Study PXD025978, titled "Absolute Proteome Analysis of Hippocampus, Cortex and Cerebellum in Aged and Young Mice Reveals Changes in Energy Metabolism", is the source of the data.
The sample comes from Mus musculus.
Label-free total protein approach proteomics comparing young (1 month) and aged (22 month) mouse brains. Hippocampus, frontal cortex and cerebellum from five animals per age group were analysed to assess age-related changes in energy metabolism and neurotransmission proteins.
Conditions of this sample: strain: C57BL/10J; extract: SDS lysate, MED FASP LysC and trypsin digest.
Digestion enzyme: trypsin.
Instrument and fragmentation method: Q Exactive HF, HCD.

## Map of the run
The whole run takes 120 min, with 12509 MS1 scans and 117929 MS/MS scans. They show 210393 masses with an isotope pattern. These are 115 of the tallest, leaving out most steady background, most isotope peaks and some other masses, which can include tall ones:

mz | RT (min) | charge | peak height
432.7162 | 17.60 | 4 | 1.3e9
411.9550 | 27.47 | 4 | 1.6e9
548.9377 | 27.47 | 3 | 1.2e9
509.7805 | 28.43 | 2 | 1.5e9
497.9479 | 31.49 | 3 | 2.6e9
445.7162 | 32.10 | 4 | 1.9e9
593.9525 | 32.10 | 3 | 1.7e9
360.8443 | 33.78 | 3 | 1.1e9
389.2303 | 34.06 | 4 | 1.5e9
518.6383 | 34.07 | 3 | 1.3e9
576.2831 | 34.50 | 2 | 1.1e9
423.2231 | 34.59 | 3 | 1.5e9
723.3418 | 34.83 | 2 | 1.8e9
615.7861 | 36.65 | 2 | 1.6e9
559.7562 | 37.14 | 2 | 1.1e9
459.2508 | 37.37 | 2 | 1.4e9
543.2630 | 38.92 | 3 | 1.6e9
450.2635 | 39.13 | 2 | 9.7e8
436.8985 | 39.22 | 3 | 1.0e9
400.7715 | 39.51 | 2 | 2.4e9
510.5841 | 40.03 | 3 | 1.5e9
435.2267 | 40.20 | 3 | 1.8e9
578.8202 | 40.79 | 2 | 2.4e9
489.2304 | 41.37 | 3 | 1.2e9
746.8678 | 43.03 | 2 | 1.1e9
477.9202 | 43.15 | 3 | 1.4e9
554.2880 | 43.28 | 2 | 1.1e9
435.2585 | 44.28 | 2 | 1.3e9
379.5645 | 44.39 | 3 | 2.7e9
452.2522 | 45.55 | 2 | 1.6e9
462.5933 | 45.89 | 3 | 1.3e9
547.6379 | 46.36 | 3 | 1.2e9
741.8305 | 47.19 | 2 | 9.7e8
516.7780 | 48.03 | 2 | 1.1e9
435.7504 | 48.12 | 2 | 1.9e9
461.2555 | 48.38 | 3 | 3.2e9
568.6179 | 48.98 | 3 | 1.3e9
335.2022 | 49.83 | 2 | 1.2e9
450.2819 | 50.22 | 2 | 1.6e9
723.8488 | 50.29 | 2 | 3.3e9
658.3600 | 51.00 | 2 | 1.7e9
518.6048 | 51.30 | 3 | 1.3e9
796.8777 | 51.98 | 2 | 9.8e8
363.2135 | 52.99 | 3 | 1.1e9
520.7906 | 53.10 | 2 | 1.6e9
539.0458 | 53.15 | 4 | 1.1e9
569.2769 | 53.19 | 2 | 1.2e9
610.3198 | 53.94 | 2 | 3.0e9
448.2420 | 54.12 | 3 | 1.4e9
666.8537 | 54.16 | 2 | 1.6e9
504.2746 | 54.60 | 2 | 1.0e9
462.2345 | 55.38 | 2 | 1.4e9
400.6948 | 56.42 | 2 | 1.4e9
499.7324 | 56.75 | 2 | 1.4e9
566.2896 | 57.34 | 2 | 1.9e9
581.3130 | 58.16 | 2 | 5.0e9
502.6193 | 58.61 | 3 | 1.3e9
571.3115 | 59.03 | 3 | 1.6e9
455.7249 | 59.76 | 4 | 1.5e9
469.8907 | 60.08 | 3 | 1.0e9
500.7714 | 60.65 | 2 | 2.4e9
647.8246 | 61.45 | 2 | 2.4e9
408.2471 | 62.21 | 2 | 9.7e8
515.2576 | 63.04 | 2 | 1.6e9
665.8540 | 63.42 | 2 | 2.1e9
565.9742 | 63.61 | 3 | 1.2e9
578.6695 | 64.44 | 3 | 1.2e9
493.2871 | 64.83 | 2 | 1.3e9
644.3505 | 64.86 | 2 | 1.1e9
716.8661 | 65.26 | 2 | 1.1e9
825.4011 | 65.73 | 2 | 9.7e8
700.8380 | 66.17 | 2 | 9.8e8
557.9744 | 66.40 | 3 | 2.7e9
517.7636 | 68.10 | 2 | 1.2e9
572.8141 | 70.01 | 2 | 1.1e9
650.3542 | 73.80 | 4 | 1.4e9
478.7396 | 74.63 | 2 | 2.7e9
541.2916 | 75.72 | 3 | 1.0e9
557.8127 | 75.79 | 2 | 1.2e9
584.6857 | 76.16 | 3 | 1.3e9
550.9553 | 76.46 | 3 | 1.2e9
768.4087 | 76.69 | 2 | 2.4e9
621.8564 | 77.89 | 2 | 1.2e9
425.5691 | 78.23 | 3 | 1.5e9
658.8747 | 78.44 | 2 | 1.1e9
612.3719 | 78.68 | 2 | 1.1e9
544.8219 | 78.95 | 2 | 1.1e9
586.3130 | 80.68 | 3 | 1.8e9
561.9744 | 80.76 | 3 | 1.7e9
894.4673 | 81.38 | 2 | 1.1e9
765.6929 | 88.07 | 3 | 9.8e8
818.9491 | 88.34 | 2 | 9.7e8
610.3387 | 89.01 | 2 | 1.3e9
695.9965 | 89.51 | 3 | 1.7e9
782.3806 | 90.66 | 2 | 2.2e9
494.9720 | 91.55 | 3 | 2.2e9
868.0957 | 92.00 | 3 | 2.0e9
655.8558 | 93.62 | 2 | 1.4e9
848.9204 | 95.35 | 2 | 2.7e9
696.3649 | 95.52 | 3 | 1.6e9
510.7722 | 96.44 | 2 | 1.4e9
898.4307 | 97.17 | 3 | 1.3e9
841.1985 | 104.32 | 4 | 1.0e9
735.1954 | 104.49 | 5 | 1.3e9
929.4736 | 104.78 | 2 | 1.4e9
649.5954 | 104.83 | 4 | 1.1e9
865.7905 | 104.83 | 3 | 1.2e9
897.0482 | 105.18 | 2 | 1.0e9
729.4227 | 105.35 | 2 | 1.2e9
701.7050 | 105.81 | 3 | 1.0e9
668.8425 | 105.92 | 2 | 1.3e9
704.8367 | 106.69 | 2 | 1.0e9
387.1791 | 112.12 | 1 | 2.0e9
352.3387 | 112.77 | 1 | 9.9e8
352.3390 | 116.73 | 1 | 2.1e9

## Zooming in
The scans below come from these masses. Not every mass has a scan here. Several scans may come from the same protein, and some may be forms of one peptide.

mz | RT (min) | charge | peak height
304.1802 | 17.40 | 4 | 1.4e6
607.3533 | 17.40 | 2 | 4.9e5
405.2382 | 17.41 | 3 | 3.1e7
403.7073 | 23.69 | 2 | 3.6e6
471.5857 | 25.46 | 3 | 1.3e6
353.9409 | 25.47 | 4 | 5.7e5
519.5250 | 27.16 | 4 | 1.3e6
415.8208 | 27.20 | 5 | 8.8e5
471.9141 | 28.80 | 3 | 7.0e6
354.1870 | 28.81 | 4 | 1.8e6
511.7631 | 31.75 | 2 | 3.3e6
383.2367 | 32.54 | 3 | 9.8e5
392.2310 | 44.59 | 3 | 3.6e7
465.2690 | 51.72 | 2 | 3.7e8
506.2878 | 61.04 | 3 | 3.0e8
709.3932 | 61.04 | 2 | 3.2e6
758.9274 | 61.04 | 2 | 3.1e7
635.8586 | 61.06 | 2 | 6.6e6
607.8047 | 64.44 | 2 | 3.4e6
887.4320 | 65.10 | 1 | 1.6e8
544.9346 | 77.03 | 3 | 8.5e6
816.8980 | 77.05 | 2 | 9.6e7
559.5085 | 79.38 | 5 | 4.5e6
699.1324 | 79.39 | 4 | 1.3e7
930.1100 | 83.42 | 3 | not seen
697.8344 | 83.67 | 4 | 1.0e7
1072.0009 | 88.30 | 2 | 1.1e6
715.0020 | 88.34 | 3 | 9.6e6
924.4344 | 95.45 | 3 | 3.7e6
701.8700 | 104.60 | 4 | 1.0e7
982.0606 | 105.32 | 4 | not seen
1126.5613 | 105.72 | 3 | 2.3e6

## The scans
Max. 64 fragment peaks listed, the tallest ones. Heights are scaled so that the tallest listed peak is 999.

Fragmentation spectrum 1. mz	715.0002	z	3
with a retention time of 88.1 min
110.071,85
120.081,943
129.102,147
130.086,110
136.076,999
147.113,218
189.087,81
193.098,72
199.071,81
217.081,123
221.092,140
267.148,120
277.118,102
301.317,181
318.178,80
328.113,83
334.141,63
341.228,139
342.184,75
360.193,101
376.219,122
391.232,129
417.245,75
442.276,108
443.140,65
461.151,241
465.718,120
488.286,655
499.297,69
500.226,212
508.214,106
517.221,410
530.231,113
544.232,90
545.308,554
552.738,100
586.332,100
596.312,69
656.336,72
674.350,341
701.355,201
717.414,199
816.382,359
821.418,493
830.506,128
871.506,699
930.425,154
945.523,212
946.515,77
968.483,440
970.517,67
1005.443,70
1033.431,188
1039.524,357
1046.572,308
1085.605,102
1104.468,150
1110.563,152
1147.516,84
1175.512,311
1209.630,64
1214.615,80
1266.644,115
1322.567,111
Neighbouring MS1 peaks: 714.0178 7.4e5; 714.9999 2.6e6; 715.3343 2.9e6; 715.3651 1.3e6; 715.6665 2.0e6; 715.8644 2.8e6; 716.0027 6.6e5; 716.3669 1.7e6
Peak annotations: {"147.113": "y1 +K", "391.232": "y3 +PF", "488.286": "y4 +P", "545.308": "y5 +G", "674.350": "y6 +E", "821.418": "y7 +F", "968.483": "y8 +F", "1039.524": "y9 +A", "1110.563": "y10 +A", "341.228": "b3 +RLA", "442.276": "b4 +T", "499.297": "b5 +G", "586.332": "b6 +S", "701.355": "b7 +D", "816.382": "b8 +D", "930.425": "b9 +N", "465.718": "b9++", "1033.431": "b10 +C", "517.221": "b10++", "1104.468": "b11 +A", "552.738": "b11++", "1175.512": "b12 +A", "1322.567": "b13 +F", "129.102": "y1-H2O", "130.086": "y1-NH3", "656.336": "y6-H2O", "508.214": "b10-H2O++", "544.232": "b11-NH3++", "1005.443": "a10", "1147.516": "a12", "277.118": "int. FE", "334.141": "int. FEG", "120.081": "imm. F"}
Top hit: RLATGSDDNCAAFFEGPPFK (0.99)
Source protein: WD repeat-containing protein 1 (Wdr1, O88342)

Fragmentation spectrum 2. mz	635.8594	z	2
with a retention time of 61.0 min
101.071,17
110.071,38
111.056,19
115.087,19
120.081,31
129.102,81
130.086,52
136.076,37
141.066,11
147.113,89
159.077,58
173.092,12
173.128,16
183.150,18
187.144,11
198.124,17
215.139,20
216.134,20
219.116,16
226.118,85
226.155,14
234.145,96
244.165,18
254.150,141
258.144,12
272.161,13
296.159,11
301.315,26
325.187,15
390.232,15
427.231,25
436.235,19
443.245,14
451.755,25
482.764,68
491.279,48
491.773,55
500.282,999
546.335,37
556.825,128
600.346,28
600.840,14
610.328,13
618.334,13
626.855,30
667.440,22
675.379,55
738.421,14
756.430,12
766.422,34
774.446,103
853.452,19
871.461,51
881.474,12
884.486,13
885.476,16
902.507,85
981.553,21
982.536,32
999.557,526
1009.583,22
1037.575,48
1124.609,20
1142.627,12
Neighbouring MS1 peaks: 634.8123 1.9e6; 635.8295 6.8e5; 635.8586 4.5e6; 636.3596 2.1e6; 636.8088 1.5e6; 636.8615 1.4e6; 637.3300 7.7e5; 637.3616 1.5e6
Peak annotations: {"147.113": "y1 +K", "234.145": "y2 +S", "390.232": "y4 +GV", "546.335": "y5 +R", "675.379": "y6 +E", "774.446": "y7 +V", "902.507": "y8 +Q", "451.755": "y8++", "999.557": "y9 +P", "500.282": "y9++", "556.825": "y10++ +L", "600.346": "y11++ +S", "159.077": "b2 +AS", "272.161": "b3 +L", "1037.575": "b10", "1124.609": "b11 +S", "129.102": "y1-H2O", "130.086": "y1-NH3", "216.134": "y2-H2O", "756.430": "y7-H2O", "884.486": "y8-H2O", "885.476": "y8-NH3", "443.245": "y8-NH3++", "981.553": "y9-H2O", "982.536": "y9-NH3", "491.279": "y9-H2O++", "491.773": "y9-NH3++", "141.066": "b2-H2O", "254.150": "b3-H2O", "244.165": "a3", "1009.583": "a10", "626.855": "precursor-H2O++", "198.124": "int. PQ-CO", "226.118": "int. PQ", "325.187": "int. PQV", "610.328": "int. PQVER", "101.071": "imm. Q"}
Top hit: ASLPQVERGVSK (0.99)
Source protein: WD repeat-containing protein 1 (Wdr1, O88342)

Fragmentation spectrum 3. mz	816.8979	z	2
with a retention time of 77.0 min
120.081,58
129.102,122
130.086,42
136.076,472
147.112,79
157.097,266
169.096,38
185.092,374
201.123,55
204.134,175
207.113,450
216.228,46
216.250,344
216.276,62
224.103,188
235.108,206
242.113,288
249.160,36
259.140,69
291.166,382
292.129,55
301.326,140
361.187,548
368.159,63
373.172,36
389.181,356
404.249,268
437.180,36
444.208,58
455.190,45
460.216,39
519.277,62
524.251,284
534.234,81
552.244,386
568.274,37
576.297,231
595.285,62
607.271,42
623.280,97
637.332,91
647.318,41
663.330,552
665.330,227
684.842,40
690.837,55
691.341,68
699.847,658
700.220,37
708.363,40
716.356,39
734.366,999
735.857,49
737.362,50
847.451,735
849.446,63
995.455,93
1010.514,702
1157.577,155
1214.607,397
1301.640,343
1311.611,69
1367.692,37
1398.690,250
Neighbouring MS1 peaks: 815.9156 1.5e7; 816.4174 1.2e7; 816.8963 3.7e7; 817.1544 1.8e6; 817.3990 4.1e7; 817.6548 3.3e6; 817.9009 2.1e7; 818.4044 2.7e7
Peak annotations: {"147.112": "y1 +K", "204.134": "y2 +G", "291.166": "y3 +S", "404.249": "y4 +I", "519.277": "y5 +D", "576.297": "y6 +G", "663.330": "y7 +S", "734.366": "y8 +A", "847.451": "y9 +I", "1010.514": "y10 +Y", "1157.577": "y11 +F", "1214.607": "y12 +G", "1301.640": "y13 +S", "1398.690": "y14 +P", "699.847": "y14++", "235.108": "b2 +YA", "623.280": "b6", "129.102": "y1-H2O", "130.086": "y1-NH3", "716.356": "y8-H2O", "690.837": "y14-H2O++", "691.341": "y14-NH3++", "207.113": "a2", "595.285": "a6", "157.097": "int. PS-CO", "169.096": "int. AP", "185.092": "int. PS", "201.123": "int. IS", "224.103": "int. PSG-H2O", "242.113": "int. PSG", "292.129": "int. SGF", "368.159": "int. GFY", "373.172": "int. SGDI", "389.181": "int. PSGF", "455.190": "int. SGFY", "552.244": "int. PSGFY", "665.330": "int. PSGFYI", "120.081": "imm. F", "136.076": "imm. Y"}
Top hit: YAPSGFYIASGDISGK (0.99)
Source protein: WD repeat-containing protein 1 (Wdr1, O88342)

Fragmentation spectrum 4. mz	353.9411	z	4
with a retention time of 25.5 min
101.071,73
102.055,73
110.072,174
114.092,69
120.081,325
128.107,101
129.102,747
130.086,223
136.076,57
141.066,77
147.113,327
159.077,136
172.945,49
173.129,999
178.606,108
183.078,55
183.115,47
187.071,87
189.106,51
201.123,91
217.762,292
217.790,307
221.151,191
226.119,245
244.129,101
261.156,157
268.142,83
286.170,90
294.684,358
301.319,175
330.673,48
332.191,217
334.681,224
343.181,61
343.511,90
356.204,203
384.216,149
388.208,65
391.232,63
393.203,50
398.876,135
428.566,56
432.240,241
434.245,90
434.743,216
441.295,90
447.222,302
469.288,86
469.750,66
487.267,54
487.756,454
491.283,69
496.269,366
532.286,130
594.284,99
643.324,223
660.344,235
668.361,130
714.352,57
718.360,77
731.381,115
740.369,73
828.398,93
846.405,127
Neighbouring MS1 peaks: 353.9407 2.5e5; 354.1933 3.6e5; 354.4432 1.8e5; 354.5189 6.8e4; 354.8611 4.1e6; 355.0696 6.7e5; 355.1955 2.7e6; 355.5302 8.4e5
Peak annotations: {"147.113": "y1 +K", "261.156": "y3 +GG", "668.361": "y6 +HRN", "334.681": "y6++", "384.216": "y7++ +V", "434.743": "y8++ +T", "491.283": "y9++ +L", "201.123": "b2 +SI", "129.102": "y1-H2O", "130.086": "y1-NH3", "244.129": "y3-NH3", "183.115": "b2-H2O", "173.129": "a2", "101.071": "imm. Q", "110.072": "imm. H"}
Top hit: SIQCLTVHRNGGK (0.99)
Source protein: WD repeat-containing protein 1 (Wdr1, O88342)
Likely also present: AQRLFDANK, 3+, precursor 354.86. Ions: y3 332.191, b3 356.204, y4 447.222, b4 469.288, b6 731.381

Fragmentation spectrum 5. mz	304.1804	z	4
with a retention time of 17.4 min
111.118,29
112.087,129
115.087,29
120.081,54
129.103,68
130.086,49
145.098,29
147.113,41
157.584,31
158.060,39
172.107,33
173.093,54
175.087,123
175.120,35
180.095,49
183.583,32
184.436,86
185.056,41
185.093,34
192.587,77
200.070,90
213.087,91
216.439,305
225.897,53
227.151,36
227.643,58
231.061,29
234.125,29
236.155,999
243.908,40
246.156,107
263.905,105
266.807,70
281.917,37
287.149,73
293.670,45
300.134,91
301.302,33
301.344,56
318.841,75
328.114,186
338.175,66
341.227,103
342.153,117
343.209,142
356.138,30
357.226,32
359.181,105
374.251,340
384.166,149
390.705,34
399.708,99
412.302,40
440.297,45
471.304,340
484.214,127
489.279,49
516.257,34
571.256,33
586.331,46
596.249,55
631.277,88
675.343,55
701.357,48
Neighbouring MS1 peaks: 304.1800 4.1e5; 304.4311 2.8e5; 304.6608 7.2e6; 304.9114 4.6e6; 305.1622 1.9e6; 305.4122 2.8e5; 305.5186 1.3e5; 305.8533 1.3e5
Peak annotations: {"147.113": "y1 +K", "489.279": "y4 +GRE", "675.343": "y6 +GE", "338.175": "y6++", "341.227": "b3 +RIA", "440.297": "b4 +V", "129.103": "y1-H2O", "130.086": "y1-NH3", "412.302": "a4", "112.087": "imm. R-NH3"}
Top hit: RIAVVGEGREK (0.90)
Source protein: WD repeat-containing protein 1 (Wdr1, O88342)

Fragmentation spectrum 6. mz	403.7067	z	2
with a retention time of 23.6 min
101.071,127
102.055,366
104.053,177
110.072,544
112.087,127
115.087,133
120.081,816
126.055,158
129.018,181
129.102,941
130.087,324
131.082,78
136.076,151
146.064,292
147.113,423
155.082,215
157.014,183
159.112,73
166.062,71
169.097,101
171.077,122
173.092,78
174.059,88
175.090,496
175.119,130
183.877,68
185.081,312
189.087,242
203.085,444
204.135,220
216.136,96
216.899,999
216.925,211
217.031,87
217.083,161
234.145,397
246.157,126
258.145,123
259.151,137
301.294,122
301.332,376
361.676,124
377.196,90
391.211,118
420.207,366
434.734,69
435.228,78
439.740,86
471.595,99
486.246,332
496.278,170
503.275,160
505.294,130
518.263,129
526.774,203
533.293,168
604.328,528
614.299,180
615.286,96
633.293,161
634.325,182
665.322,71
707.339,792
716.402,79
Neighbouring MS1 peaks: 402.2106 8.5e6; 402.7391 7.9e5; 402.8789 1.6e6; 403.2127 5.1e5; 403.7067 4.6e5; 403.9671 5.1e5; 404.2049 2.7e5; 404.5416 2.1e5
Peak annotations: {"147.113": "y1 +K", "234.145": "y2 +S", "420.207": "y4 +GE", "533.293": "y5 +L", "604.328": "y6 +A", "707.339": "y7 +C", "203.085": "b2 +VC", "129.102": "y1-H2O", "130.087": "y1-NH3", "216.136": "y2-H2O", "258.145": "y5-H2O++", "175.090": "a2", "102.055": "imm. E"}
Top hit: VCALGESK (0.99)
Source protein: WD repeat-containing protein 1 (Wdr1, O88342)

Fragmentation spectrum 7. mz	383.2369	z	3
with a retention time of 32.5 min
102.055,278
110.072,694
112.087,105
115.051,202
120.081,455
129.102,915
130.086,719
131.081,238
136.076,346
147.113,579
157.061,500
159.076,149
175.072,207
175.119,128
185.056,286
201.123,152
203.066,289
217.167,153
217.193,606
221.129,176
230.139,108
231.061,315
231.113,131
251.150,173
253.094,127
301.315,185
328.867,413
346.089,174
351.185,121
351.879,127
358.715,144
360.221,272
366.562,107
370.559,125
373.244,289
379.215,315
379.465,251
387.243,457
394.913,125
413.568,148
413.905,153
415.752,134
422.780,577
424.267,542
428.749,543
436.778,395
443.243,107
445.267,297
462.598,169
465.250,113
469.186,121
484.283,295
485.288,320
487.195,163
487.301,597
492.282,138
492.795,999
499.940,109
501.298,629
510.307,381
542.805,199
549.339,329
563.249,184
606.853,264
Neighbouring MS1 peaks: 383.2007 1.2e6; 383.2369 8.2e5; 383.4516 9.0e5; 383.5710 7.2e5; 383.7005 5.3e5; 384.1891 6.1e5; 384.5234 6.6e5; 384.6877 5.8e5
Peak annotations: {"147.113": "y1 +K", "387.243": "b6++", "436.778": "b7++ +V", "501.298": "b8++ +E", "129.102": "y1-H2O", "130.086": "y1-NH3", "487.301": "y8-H2O++", "102.055": "imm. E", "112.087": "imm. R-NH3", "136.076": "imm. Y"}
Top hit: RIRLYAVEK (0.90)
Source protein: Protein arginine N-methyltransferase 5 (Prmt5, Q8CIG8)

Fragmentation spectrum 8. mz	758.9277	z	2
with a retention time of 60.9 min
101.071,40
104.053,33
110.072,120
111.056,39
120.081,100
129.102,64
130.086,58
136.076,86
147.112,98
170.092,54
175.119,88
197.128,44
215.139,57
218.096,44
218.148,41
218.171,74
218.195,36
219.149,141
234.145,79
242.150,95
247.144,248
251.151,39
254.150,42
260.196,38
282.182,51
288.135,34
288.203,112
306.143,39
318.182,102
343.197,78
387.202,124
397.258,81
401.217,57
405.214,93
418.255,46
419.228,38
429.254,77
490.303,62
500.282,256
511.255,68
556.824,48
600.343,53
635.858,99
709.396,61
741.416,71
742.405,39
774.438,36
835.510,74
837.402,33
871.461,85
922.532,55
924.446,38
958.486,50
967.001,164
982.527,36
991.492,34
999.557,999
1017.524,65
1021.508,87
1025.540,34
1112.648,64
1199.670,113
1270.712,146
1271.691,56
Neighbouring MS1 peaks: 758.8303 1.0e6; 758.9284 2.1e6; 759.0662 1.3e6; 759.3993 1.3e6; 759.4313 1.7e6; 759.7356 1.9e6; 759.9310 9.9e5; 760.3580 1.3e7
Compared with scan 2, the neutral mass is about 246.14 Da heavier. The two peak together, so the shorter may have broken off the longer in the ion source. Shared peaks include that scan's y1, y2, y7, y9, y9++, y10++ and y11++. Shifted by that mass: that scan's b2 to 405.214 (b4 here).
Peak annotations: {"147.112": "y1 +K", "234.145": "y2 +S", "774.438": "y7", "999.557": "y9 +PQ", "500.282": "y9++", "1112.648": "y10 +L", "556.824": "y10++", "1199.670": "y11 +S", "600.343": "y11++", "1270.712": "y12 +A", "635.858": "y12++", "709.396": "y13++ +F", "247.144": "b2 +VF", "318.182": "b3 +A", "405.214": "b4 +S", "129.102": "y1-H2O", "130.086": "y1-NH3", "982.527": "y9-NH3", "387.202": "b4-H2O", "219.149": "a2", "288.135": "int. FAS-H2O", "306.143": "int. FAS", "419.228": "int. FASL", "101.071": "imm. Q", "120.081": "imm. F"}
Top hit: VFASLPQVERGVSK (0.99)
Source protein: WD repeat-containing protein 1 (Wdr1, O88342)
Likely also present: GAITPPRSSPANTCSPEVIHLK, 3+, precursor 759.07. Ions: b3 242.150, y2 260.196, b4 343.197, y3 397.258, y8 922.532, y9 1025.540

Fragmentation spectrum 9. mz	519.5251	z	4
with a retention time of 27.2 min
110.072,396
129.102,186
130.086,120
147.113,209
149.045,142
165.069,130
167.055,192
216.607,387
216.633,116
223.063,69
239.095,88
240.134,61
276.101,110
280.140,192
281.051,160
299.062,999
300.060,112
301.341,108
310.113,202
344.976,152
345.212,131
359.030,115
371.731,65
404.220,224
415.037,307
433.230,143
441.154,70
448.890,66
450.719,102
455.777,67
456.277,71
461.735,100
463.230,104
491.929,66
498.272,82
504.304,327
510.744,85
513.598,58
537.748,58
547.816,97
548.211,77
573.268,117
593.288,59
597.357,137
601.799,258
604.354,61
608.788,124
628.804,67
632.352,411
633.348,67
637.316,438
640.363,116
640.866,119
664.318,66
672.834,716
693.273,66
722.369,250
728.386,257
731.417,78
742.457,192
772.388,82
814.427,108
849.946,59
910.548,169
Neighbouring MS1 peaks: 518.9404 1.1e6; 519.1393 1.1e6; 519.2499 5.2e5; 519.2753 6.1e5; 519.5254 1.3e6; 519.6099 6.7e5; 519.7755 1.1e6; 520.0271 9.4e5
Peak annotations: {"147.113": "y1 +K", "601.799": "y12++", "637.316": "y13++ +A", "672.834": "y14++ +A", "448.890": "y14+++", "722.369": "y15++ +V", "814.427": "y17++ +AI", "849.946": "y18++ +A", "280.140": "b3 +AAH", "632.352": "b7", "731.417": "b8 +V", "129.102": "y1-H2O", "130.086": "y1-NH3", "593.288": "y12-NH3++", "628.804": "y13-NH3++", "664.318": "y14-NH3++", "604.354": "a7", "240.134": "int. PAA", "110.072": "imm. H"}
Top hit: AAHPAAIVAAGGGDRDREVGGK (0.90)
Source protein: A-kinase anchoring protein 17A (Akap17a, A0AAA9WW07)

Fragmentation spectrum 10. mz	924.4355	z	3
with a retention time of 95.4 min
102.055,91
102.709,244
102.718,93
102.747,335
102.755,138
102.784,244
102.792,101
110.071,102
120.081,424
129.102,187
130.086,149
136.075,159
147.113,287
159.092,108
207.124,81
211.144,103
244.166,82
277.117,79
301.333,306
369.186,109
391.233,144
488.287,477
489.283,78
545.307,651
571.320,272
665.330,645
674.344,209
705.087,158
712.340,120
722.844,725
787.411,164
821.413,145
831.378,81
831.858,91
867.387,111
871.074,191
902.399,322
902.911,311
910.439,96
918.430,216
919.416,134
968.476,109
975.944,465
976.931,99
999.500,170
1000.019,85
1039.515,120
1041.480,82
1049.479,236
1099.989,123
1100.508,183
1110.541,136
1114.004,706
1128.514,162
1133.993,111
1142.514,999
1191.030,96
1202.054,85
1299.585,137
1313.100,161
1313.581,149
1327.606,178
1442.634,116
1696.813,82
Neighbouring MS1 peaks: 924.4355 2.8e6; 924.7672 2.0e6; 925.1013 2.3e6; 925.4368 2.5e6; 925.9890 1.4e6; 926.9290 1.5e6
Against scan 1, this peptide measures about 628.31 Da heavier. Recurring here: that scan's y3, y4, y5, y6, y7, y8, y9 and y10. Shifted by that mass, divided by the ion's charge: that scan's b10++ to 831.378 (b15++ here).
Peak annotations: {"147.113": "y1 +K", "391.233": "y3 +PF", "488.287": "y4 +P", "545.307": "y5 +G", "674.344": "y6 +E", "821.413": "y7 +F", "968.476": "y8 +F", "1039.515": "y9 +A", "1110.541": "y10 +A", "1327.606": "y12 +NC", "1442.634": "y13 +D", "1202.054": "y22++", "369.186": "b3 +(-17.03)-QTR", "665.330": "b12++", "722.844": "b13++ +D", "831.378": "b15++ +NC", "902.399": "b17++ +AA", "975.944": "b18++ +F", "1049.479": "b19++ +F", "1114.004": "b20++ +E", "1142.514": "b21++ +G", "1191.030": "b22++ +P", "1313.100": "b24++ +PF", "129.102": "y1-H2O", "130.086": "y1-NH3", "1133.993": "b21-NH3++", "918.430": "precursor-H2O+++", "277.117": "int. FE", "102.055": "imm. E", "120.081": "imm. F", "136.075": "imm. Y"}
Top hit: (-17.03)-QTRPYRLATGSDDNCAAFFEGPPFK (0.99)
Source protein: WD repeat-containing protein 1 (Wdr1, O88342)

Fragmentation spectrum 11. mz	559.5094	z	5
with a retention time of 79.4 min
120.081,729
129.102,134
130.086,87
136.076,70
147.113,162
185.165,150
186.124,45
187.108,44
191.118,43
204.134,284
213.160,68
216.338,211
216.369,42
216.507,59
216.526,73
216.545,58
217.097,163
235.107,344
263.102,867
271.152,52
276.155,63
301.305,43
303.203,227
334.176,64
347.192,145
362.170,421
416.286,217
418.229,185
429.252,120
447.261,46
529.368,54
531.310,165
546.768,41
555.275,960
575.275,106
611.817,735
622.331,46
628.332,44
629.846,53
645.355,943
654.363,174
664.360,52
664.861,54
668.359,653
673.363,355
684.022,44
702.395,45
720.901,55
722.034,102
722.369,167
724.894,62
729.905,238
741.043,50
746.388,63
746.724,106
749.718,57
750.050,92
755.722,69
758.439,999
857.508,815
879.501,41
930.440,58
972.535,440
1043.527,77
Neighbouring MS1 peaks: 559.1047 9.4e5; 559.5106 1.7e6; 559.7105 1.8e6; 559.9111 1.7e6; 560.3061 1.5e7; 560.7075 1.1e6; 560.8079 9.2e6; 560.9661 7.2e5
Peak annotations: {"147.113": "y1 +K", "204.134": "y2 +G", "303.203": "y3 +V", "416.286": "y4 +I", "529.368": "y5 +L", "629.846": "y11++", "673.363": "y12++ +S", "729.905": "y13++ +L", "271.152": "b2 +NR", "555.275": "b10++", "611.817": "b11++ +L", "668.359": "b12++ +L", "724.894": "b13++ +L", "684.022": "b18+++", "722.034": "b19+++ +N", "755.722": "b20+++ +T", "129.102": "y1-H2O", "130.086": "y1-NH3", "186.124": "y2-H2O", "187.108": "y2-NH3", "664.360": "y12-H2O++", "720.901": "y13-H2O++", "546.768": "b10-NH3++", "664.861": "y12-H2O++ 13C", "722.369": "b19+++ 13C"}
Top hit: NRPGPQTRSDLLLSGRDWNTLIVGK (0.99)
Source protein: Protein arginine N-methyltransferase 5 (Prmt5, Q8CIG8)

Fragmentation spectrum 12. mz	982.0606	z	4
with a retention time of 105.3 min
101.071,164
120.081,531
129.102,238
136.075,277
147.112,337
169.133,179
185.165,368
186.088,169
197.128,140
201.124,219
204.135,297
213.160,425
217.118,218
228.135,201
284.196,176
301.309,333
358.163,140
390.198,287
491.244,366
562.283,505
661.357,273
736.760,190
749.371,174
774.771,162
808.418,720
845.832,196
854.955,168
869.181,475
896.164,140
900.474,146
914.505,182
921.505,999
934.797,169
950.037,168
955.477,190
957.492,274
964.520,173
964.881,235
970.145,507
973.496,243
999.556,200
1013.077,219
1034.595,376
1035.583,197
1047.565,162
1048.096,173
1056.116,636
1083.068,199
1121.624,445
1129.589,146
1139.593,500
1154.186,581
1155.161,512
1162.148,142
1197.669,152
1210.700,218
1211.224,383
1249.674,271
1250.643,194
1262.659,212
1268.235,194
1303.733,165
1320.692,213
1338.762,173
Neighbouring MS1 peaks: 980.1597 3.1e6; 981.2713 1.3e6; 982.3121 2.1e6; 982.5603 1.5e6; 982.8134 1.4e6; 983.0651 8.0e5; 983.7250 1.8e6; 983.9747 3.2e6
Peak annotations: {"147.112": "y1 +K", "204.135": "y2 +G", "390.198": "y4 +GE", "491.244": "y5 +T", "562.283": "y6 +A", "661.357": "y7 +V", "808.418": "y8 +F", "921.505": "y9 +I", "1034.595": "y10 +I", "1121.624": "y11 +S", "1249.674": "y12 +Q", "1320.692": "y13 +A", "213.160": "b2 +IV", "284.196": "b3 +A", "999.556": "b19++", "1056.116": "b20++ +L", "736.760": "b21+++ +P", "1154.186": "b22++ +V", "1210.700": "b23++ +L", "869.181": "b25+++ +NA", "1338.762": "b26++ +A", "129.102": "y1-H2O", "185.165": "a2", "169.133": "int. PV-CO", "186.088": "int. NA", "197.128": "int. PV", "201.124": "int. IS", "228.135": "int. LN", "101.071": "imm. Q", "120.081": "imm. F"}
Top hit: IVAPISDSPKPPPQRVTLTLPVLNAAQSIIFVATGEGK (0.99)
Source protein: 6-phosphogluconolactonase (Pgls, Q9CQ60)

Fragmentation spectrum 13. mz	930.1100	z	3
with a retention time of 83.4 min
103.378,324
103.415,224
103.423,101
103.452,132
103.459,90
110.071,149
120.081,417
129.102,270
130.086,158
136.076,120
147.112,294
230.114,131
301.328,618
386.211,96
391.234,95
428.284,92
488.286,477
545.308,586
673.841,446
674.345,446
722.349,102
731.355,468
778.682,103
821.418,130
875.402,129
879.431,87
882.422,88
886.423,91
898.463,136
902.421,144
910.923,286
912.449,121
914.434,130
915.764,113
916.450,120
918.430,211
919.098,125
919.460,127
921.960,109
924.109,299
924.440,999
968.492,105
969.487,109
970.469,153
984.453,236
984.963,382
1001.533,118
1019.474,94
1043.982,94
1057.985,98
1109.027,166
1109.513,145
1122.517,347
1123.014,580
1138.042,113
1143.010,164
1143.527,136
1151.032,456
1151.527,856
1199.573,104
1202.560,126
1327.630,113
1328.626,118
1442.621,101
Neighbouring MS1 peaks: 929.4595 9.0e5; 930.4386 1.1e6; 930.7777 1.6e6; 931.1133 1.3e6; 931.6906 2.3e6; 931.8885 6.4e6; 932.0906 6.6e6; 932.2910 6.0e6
Relative to scan 10, this peptide measures about 17.02 Da heavier. Shared peaks include scan 10's y3, y4, y5, y6, y7, y8, y12 and y13. Moved by the same mass, divided by the ion's charge: scan 10's b3 to 386.211, b12++ to 673.841, b13++ to 731.355, b17++ to 910.923, b18++ to 984.453.
Peak annotations: {"147.112": "y1 +K", "391.234": "y3 +PF", "488.286": "y4 +P", "545.308": "y5 +G", "674.345": "y6 +E", "821.418": "y7 +F", "968.492": "y8 +F", "1327.630": "y12", "1442.621": "y13 +D", "230.114": "b2 +QT", "386.211": "b3 +R", "673.841": "b12++", "731.355": "b13++ +D", "875.402": "b16++ +NCA", "910.923": "b17++ +A", "984.453": "b18++ +F", "1057.985": "b19++ +F", "1122.517": "b20++ +E", "1151.032": "b21++ +G", "129.102": "y1-H2O", "130.086": "y1-NH3", "722.349": "b13-H2O++", "902.421": "b17-NH3++", "924.109": "precursor-H2O+++", "924.440": "precursor-NH3+++", "120.081": "imm. F", "136.076": "imm. Y", "984.963": "b18++ 13C", "1123.014": "b20++ 13C", "1151.527": "b21++ 13C", "1328.626": "y12 13C"}
Top hit: QTRPYRLATGSDDNCAAFFEGPPFK (0.99)
Source protein: WD repeat-containing protein 1 (Wdr1, O88342)

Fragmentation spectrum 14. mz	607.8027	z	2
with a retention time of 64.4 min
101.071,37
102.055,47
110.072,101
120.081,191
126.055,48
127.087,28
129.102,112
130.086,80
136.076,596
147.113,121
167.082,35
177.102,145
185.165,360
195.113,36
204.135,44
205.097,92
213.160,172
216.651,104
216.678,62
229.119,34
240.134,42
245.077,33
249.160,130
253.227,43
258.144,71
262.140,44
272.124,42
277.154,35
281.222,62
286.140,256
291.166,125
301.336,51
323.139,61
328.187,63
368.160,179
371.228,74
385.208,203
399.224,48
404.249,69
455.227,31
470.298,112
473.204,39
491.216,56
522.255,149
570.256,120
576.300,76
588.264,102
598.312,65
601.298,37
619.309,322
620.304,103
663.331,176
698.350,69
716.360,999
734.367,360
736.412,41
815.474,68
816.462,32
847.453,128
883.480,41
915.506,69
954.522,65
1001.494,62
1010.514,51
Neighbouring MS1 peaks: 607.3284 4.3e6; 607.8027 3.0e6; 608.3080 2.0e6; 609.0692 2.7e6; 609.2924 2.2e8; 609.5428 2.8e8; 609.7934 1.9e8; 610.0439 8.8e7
Against scan 3, this peptide measures about 418.19 Da lighter. Shared peaks include scan 3's y2, y3, y4, y6, y7, y8, y9 and y10.
Peak annotations: {"147.113": "y1 +K", "204.135": "y2 +G", "291.166": "y3 +S", "404.249": "y4 +I", "576.300": "y6 +GD", "663.331": "y7 +S", "734.367": "y8 +A", "847.453": "y9 +I", "1010.514": "y10 +Y", "205.097": "b2 +GF", "368.160": "b3 +Y", "129.102": "y1-H2O", "130.086": "y1-NH3", "716.360": "y8-H2O", "177.102": "a2", "229.119": "int. DI", "240.134": "int. ISG-H2O", "249.160": "int. YI-CO", "258.144": "int. ISG", "277.154": "int. YI", "286.140": "int. GDI", "120.081": "imm. F", "136.076": "imm. Y"}
Top hit: GFYIASGDISGK (0.90)
Source protein: WD repeat-containing protein 1 (Wdr1, O88342)

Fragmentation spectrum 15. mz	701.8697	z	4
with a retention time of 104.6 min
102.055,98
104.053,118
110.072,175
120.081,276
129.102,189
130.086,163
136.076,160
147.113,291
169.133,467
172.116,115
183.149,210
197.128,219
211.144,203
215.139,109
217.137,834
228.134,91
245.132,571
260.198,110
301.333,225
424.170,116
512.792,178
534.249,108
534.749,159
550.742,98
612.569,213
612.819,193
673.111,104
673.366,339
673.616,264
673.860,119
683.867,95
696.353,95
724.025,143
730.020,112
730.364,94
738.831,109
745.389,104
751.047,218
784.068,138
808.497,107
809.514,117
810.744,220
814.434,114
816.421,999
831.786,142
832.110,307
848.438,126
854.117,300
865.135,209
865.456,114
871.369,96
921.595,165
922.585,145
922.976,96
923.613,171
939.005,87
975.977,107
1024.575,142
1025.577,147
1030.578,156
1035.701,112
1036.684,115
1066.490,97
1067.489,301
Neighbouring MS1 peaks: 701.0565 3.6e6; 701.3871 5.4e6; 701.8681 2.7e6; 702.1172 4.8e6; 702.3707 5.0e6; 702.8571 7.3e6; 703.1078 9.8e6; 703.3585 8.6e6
Peak annotations: -
Top hit: unassigned

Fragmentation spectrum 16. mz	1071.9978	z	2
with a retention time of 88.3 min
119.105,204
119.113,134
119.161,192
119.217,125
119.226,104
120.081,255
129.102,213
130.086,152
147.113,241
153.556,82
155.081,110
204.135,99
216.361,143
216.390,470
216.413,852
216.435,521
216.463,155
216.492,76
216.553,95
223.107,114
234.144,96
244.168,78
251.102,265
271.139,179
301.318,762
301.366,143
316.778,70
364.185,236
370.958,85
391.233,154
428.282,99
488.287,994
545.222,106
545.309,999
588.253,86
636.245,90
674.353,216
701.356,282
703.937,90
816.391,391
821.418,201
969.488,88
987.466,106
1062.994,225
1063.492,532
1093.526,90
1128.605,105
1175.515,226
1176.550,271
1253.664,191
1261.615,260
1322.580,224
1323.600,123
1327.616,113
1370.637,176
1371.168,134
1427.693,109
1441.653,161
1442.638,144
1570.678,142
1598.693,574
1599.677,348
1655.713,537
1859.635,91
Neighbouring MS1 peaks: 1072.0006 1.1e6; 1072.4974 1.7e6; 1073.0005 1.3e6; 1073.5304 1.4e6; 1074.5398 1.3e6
Same neutral mass as scan 1, at another charge and at about the same time. Recurring here: scan 1's b12, b13, y1, y3, y4, y5, y6 and y7.
Peak annotations: {"147.113": "y1 +K", "391.233": "y3 +PF", "488.287": "y4 +P", "545.309": "y5 +G", "674.353": "y6 +E", "821.418": "y7 +F", "1327.616": "y12", "1442.638": "y13 +D", "701.356": "b7", "816.391": "b8 +D", "1175.515": "b12", "588.253": "b12++", "1322.580": "b13 +F", "1598.693": "b15 +FE", "1655.713": "b16 +G", "129.102": "y1-H2O", "130.086": "y1-NH3", "1093.526": "y10-NH3", "1062.994": "precursor-H2O++", "1063.492": "precursor-NH3++", "155.081": "int. GP", "120.081": "imm. F"}
Top hit: RLATGSDDNCAAFFEGPPFK (0.90)
Source protein: WD repeat-containing protein 1 (Wdr1, O88342)

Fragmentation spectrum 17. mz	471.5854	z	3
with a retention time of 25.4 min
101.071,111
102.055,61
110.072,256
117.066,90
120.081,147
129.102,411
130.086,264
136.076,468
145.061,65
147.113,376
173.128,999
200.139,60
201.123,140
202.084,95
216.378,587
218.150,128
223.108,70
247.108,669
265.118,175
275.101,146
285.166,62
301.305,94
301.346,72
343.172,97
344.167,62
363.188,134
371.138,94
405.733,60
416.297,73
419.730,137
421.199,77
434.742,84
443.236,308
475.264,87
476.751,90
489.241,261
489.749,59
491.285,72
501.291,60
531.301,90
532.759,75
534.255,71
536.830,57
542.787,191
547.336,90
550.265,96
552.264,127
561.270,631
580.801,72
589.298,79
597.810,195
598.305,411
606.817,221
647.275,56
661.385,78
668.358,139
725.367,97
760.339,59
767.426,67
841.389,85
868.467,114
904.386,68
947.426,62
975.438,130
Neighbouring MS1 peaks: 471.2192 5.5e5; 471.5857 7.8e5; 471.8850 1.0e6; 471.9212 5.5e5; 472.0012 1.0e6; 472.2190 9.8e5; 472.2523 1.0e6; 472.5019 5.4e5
The same neutral mass as scan 4, at another charge and at about the same time. Recurring here: that scan's b2, y1, y6, y8++ and y9++.
Peak annotations: {"147.113": "y1 +K", "531.301": "y5", "668.358": "y6 +H", "767.426": "y7 +V", "868.467": "y8 +T", "434.742": "y8++", "491.285": "y9++ +L", "542.787": "y10++ +C", "606.817": "y11++ +Q", "201.123": "b2 +SI", "129.102": "y1-H2O", "130.086": "y1-NH3", "597.810": "y11-H2O++", "598.305": "y11-NH3++", "173.128": "a2", "101.071": "imm. Q", "110.072": "imm. H"}
Top hit: SIQCLTVHRNGGK (0.99)
Source protein: WD repeat-containing protein 1 (Wdr1, O88342)

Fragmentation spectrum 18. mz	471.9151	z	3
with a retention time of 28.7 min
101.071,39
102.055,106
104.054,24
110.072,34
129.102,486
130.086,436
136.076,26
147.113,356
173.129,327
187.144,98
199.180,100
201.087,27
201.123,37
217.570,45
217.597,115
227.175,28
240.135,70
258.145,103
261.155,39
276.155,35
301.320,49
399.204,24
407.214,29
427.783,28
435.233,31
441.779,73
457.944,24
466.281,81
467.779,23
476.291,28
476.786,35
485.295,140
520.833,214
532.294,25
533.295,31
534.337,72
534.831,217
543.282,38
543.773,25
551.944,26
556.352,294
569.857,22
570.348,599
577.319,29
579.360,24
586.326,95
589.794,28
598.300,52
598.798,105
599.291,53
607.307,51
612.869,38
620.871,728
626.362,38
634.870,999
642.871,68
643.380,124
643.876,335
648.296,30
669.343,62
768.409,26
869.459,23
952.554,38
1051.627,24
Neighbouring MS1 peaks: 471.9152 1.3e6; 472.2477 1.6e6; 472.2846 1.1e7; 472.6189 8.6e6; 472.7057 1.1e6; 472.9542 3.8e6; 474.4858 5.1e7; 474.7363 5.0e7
Compared with scan 4, this peptide measures about 0.99 Da heavier. The peaks in common include scan 4's b2, y1 and y3. Shifted by that mass, divided by the ion's charge: that scan's y6 to 669.343, y8++ to 435.233.
Peak annotations: {"147.113": "y1 +K", "261.155": "y3 +GG", "669.343": "y6 +HRN(+0.98)", "768.409": "y7 +V", "869.459": "y8 +T", "435.233": "y8++", "543.282": "y10++ +CL", "607.307": "y11++ +Q", "201.123": "b2 +SI", "129.102": "y1-H2O", "130.086": "y1-NH3", "598.300": "y11-H2O++", "598.798": "y11-NH3++", "173.129": "a2", "101.071": "imm. Q", "110.072": "imm. H"}
Top hit: SIQCLTVHRN(+0.98)GGK (0.95)
Source protein: WD repeat-containing protein 1 (Wdr1, O88342)

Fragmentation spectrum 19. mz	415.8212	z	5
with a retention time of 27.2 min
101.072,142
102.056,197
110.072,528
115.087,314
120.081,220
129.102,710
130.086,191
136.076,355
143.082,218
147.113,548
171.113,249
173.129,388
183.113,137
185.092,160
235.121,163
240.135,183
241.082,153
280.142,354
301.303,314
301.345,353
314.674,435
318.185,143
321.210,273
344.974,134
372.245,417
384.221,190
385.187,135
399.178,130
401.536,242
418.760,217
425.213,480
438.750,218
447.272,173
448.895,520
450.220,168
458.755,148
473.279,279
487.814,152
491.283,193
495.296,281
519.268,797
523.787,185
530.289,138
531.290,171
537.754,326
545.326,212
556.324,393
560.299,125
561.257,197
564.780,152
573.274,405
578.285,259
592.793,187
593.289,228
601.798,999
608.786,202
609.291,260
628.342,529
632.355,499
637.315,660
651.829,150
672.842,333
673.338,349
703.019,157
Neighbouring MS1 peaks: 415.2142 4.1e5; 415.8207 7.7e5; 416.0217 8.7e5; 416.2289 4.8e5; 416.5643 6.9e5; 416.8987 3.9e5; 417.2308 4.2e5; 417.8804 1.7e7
Same neutral mass as scan 9, at another charge and at about the same time. The peaks in common include that scan's b3, b7, y1, y12++, y13++, y14++ and y14+++.
Peak annotations: {"147.113": "y1 +K", "458.755": "y8++", "601.798": "y12++", "401.536": "y12+++", "637.315": "y13++ +A", "425.213": "y13+++", "672.842": "y14++ +A", "448.895": "y14+++", "143.082": "b2 +AA", "280.142": "b3 +H", "519.268": "b6 +PAA", "632.355": "b7 +I", "129.102": "y1-H2O", "130.086": "y1-NH3", "628.342": "y6-NH3", "314.674": "y6-NH3++", "564.780": "y11-NH3++", "592.793": "y12-H2O++", "593.289": "y12-NH3++", "115.087": "a2", "171.113": "int. VA", "235.121": "int. HP", "240.135": "int. PAA", "102.056": "imm. E", "110.072": "imm. H", "673.338": "y14++ 13C"}
Top hit: AAHPAAIVAAGGGDRDREVGGK (0.90)
Source protein: A-kinase anchoring protein 17A (Akap17a, A0AAA9WW07)

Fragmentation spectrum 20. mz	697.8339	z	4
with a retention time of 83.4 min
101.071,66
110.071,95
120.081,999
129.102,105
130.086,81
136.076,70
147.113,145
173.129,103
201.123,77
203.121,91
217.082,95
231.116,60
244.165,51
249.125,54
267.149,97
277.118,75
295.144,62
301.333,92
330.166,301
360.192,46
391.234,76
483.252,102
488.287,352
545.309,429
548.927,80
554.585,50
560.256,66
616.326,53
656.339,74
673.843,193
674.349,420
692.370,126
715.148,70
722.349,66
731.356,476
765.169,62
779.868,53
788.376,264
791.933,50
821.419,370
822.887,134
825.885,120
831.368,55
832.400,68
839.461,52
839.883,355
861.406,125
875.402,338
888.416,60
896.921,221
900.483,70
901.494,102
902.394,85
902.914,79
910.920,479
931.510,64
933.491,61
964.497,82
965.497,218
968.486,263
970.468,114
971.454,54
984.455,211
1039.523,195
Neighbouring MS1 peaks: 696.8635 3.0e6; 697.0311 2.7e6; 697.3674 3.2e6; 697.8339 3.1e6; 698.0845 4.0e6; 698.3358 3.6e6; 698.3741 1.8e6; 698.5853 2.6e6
The same neutral mass as scan 13, at another charge and at about the same time. Recurring here: scan 13's b18++, y1, y3, y4, y5, y6, y7 and y8.
Peak annotations: {"147.113": "y1 +K", "391.234": "y3 +PF", "488.287": "y4 +P", "545.309": "y5 +G", "674.349": "y6 +E", "821.419": "y7 +F", "968.486": "y8 +F", "1039.523": "y9 +A", "616.326": "b11++", "673.843": "b12++ +D", "731.356": "b13++ +D", "788.376": "b14++ +N", "839.883": "b15++ +C", "560.256": "b15+++", "875.402": "b16++ +A", "910.920": "b17++ +A", "984.455": "b18++ +F", "129.102": "y1-H2O", "130.086": "y1-NH3", "656.339": "y6-H2O", "722.349": "b13-H2O++", "779.868": "b14-NH3++", "831.368": "b15-NH3++", "101.071": "a1", "249.125": "int. FE-CO", "267.149": "int. FF-CO", "277.118": "int. FE", "295.144": "int. FF", "120.081": "imm. F", "136.076": "imm. Y"}
Top hit: QTRPYRLATGSDDNCAAFFEGPPFK (0.99)
Source protein: WD repeat-containing protein 1 (Wdr1, O88342)

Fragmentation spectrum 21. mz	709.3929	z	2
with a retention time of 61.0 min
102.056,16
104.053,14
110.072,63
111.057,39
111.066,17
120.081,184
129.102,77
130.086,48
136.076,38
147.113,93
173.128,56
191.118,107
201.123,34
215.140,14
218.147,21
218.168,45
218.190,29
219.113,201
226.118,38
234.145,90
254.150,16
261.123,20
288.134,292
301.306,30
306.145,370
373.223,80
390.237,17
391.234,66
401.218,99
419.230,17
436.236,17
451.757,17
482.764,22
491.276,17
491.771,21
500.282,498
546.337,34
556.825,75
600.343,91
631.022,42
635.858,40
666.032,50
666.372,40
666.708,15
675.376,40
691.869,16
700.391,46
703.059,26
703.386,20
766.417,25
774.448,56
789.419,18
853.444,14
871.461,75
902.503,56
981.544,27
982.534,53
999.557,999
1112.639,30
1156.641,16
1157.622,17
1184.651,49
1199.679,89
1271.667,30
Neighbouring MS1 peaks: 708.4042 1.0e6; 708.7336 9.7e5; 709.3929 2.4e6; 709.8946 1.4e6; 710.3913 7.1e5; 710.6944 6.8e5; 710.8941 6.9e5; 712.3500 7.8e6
Against scan 8, the neutral mass is about 99.07 Da lighter. The two peak together, so the shorter may have broken off the longer in the ion source. Shared peaks include that scan's y7, y9, y9++, y10, y10++, y11, y11++ and y12++. Shifted by that mass: scan 8's b3 to 219.113 (b2 here), b4 to 306.145 (b3 here).
Peak annotations: {"147.113": "y1 +K", "234.145": "y2 +S", "390.237": "y4 +GV", "546.337": "y5 +R", "675.376": "y6 +E", "774.448": "y7 +V", "902.503": "y8 +Q", "451.757": "y8++", "999.557": "y9 +P", "500.282": "y9++", "1112.639": "y10 +L", "556.825": "y10++", "1199.679": "y11 +S", "600.343": "y11++", "635.858": "y12++ +A", "219.113": "b2 +FA", "306.145": "b3 +S", "419.230": "b4 +L", "1184.651": "b11", "1271.667": "b12 +S", "129.102": "y1-H2O", "130.086": "y1-NH3", "981.544": "y9-H2O", "982.534": "y9-NH3", "491.276": "y9-H2O++", "491.771": "y9-NH3++", "288.134": "b3-H2O", "401.218": "b4-H2O", "191.118": "a2", "391.234": "a4", "1156.641": "a11", "700.391": "precursor-H2O++", "173.128": "int. SL-CO", "201.123": "int. SL", "226.118": "int. PQ", "102.056": "imm. E", "120.081": "imm. F"}
Top hit: FASLPQVERGVSK (0.99)
Source protein: WD repeat-containing protein 1 (Wdr1, O88342)

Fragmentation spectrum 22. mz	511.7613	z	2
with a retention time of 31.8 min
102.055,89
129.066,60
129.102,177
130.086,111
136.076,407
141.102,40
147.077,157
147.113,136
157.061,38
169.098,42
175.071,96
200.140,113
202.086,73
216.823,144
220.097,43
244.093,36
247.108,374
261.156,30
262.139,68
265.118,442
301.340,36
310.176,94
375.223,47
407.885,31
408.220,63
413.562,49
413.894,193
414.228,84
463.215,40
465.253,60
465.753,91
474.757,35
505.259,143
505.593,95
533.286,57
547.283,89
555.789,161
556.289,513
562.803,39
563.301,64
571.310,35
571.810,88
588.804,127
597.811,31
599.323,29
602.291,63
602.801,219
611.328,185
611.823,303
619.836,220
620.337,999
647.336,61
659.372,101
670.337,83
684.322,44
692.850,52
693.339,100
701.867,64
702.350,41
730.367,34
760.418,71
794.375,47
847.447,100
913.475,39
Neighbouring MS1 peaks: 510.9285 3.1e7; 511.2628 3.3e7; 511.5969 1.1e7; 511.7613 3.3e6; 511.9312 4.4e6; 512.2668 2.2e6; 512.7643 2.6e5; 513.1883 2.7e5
Peak annotations: {"147.113": "y1 +K", "262.139": "y2 +D", "375.223": "y3 +L", "659.372": "y6 +GNL", "760.418": "y7 +T", "847.447": "y8 +S", "175.071": "b2 +SS", "129.102": "y1-H2O", "130.086": "y1-NH3", "157.061": "b2-H2O", "244.093": "b3-H2O", "147.077": "a2"}
Top hit: SSSTGNLLDK as its M+1 isotope (0.90)

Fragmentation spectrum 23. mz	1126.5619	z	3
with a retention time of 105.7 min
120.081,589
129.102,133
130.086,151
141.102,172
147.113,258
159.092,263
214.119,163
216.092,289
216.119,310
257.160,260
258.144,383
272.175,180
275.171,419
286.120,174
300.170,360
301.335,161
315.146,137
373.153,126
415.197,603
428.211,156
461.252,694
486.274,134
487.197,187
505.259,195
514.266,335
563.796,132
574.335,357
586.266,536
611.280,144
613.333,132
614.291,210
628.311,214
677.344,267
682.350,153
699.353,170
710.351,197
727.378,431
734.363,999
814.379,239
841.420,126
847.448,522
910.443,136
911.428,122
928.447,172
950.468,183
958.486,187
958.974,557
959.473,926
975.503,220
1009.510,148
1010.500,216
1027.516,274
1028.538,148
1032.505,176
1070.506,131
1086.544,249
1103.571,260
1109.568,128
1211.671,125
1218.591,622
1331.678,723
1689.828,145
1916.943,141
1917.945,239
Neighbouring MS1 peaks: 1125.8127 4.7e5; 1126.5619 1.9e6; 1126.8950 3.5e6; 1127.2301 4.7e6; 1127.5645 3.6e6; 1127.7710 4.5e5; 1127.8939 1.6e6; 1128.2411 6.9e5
Peak annotations: {"147.113": "y1 +K", "275.171": "y2 +Q", "461.252": "y3 +W", "574.335": "y4 +L", "677.344": "y5 +C", "734.363": "y6 +G", "847.448": "y7 +L", "975.503": "y8 +Q", "1103.571": "y9 +Q", "1218.591": "y10 +D", "1331.678": "y11 +L", "910.443": "y16++", "1916.943": "y17 +P", "958.974": "y17++", "1032.505": "y18++ +F", "300.170": "b2 +IW", "415.197": "b3 +D", "514.266": "b4 +V", "628.311": "b5 +N", "727.378": "b6 +V", "841.420": "b7 +N", "928.447": "b8 +S", "1027.516": "b9 +V", "1689.828": "b15", "129.102": "y1-H2O", "130.086": "y1-NH3", "257.160": "y2-H2O", "258.144": "y2-NH3", "958.486": "y8-NH3", "1086.544": "y9-NH3", "950.468": "y17-NH3++", "611.280": "b5-NH3", "710.351": "b6-NH3", "911.428": "b8-NH3", "1009.510": "b9-H2O", "1010.500": "b9-NH3", "1109.568": "b10-NH3", "272.175": "a2", "486.274": "a4", "214.119": "int. VN", "286.120": "int. PMG", "315.146": "int. WQ", "373.153": "int. PMGS", "428.211": "int. DVNV", "487.197": "int. PMGSN", "586.266": "int. PMGSNV", "120.081": "imm. F", "159.092": "imm. W", "959.473": "y17++ 13C", "1917.945": "y17 13C"}
Top hit: IWDVNVNSVVSTFPMGSNVLDQQLGCLWQK (0.99)
Source protein: WD repeat-containing protein 1 (Wdr1, O88342)

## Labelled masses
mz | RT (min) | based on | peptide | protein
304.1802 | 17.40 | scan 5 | RIAVVGEGREK | Wdr1
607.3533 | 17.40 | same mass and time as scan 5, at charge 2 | RIAVVGEGREK | Wdr1
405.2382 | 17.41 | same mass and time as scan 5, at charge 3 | RIAVVGEGREK | Wdr1
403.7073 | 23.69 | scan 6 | VCALGESK | Wdr1
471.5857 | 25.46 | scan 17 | SIQCLTVHRNGGK | Wdr1
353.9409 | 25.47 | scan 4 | SIQCLTVHRNGGK | Wdr1
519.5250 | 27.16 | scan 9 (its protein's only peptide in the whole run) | AAHPAAIVAAGGGDRDREVGGK | Akap17a (rests on one peptide)
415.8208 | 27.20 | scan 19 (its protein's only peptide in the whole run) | AAHPAAIVAAGGGDRDREVGGK | Akap17a (rests on one peptide)
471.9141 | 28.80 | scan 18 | SIQCLTVHRN(+0.98)GGK | Wdr1
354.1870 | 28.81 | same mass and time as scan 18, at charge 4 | SIQCLTVHRN(+0.98)GGK | Wdr1
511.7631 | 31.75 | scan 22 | SSSTGNLLDK as its M+1 isotope | -
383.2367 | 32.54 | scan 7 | RIRLYAVEK | Prmt5
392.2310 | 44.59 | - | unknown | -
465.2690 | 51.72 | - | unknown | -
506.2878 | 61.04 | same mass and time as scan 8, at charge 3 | VFASLPQVERGVSK | Wdr1
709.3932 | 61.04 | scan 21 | FASLPQVERGVSK | Wdr1
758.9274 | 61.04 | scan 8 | VFASLPQVERGVSK | Wdr1
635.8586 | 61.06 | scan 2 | ASLPQVERGVSK | Wdr1
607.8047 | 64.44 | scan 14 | GFYIASGDISGK | Wdr1
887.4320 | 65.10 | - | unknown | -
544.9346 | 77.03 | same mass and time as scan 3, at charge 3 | YAPSGFYIASGDISGK | Wdr1
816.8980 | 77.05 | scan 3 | YAPSGFYIASGDISGK | Wdr1
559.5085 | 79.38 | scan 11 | NRPGPQTRSDLLLSGRDWNTLIVGK | Prmt5
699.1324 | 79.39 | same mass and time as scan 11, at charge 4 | NRPGPQTRSDLLLSGRDWNTLIVGK | Prmt5
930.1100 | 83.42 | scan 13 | QTRPYRLATGSDDNCAAFFEGPPFK | Wdr1
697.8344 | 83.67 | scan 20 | QTRPYRLATGSDDNCAAFFEGPPFK | Wdr1
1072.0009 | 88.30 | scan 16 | RLATGSDDNCAAFFEGPPFK | Wdr1
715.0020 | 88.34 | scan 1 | RLATGSDDNCAAFFEGPPFK | Wdr1
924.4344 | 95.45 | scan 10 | (-17.03)-QTRPYRLATGSDDNCAAFFEGPPFK | Wdr1
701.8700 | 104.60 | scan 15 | unknown | -
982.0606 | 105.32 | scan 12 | IVAPISDSPKPPPQRVTLTLPVLNAAQSIIFVATGEGK | Pgls
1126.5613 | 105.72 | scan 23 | IWDVNVNSVVSTFPMGSNVLDQQLGCLWQK | Wdr1

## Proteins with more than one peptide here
- Scans 1, 2, 3, 4, 5, 6, 8, 10, 13, 14, 16, 17, 18, 20, 21 and 23: 11 peptides of WD repeat-containing protein 1 (Wdr1, O88342). These scans cover residues 8-21, 66-81, 116-126, 156-180, 224-231, 260-289 and 322-334 of its 606 residues.
- Scans 7 and 11: 2 peptides of Protein arginine N-methyltransferase 5 (Prmt5, Q8CIG8). These scans cover residues 61-85 and 385-393 of its 637 residues.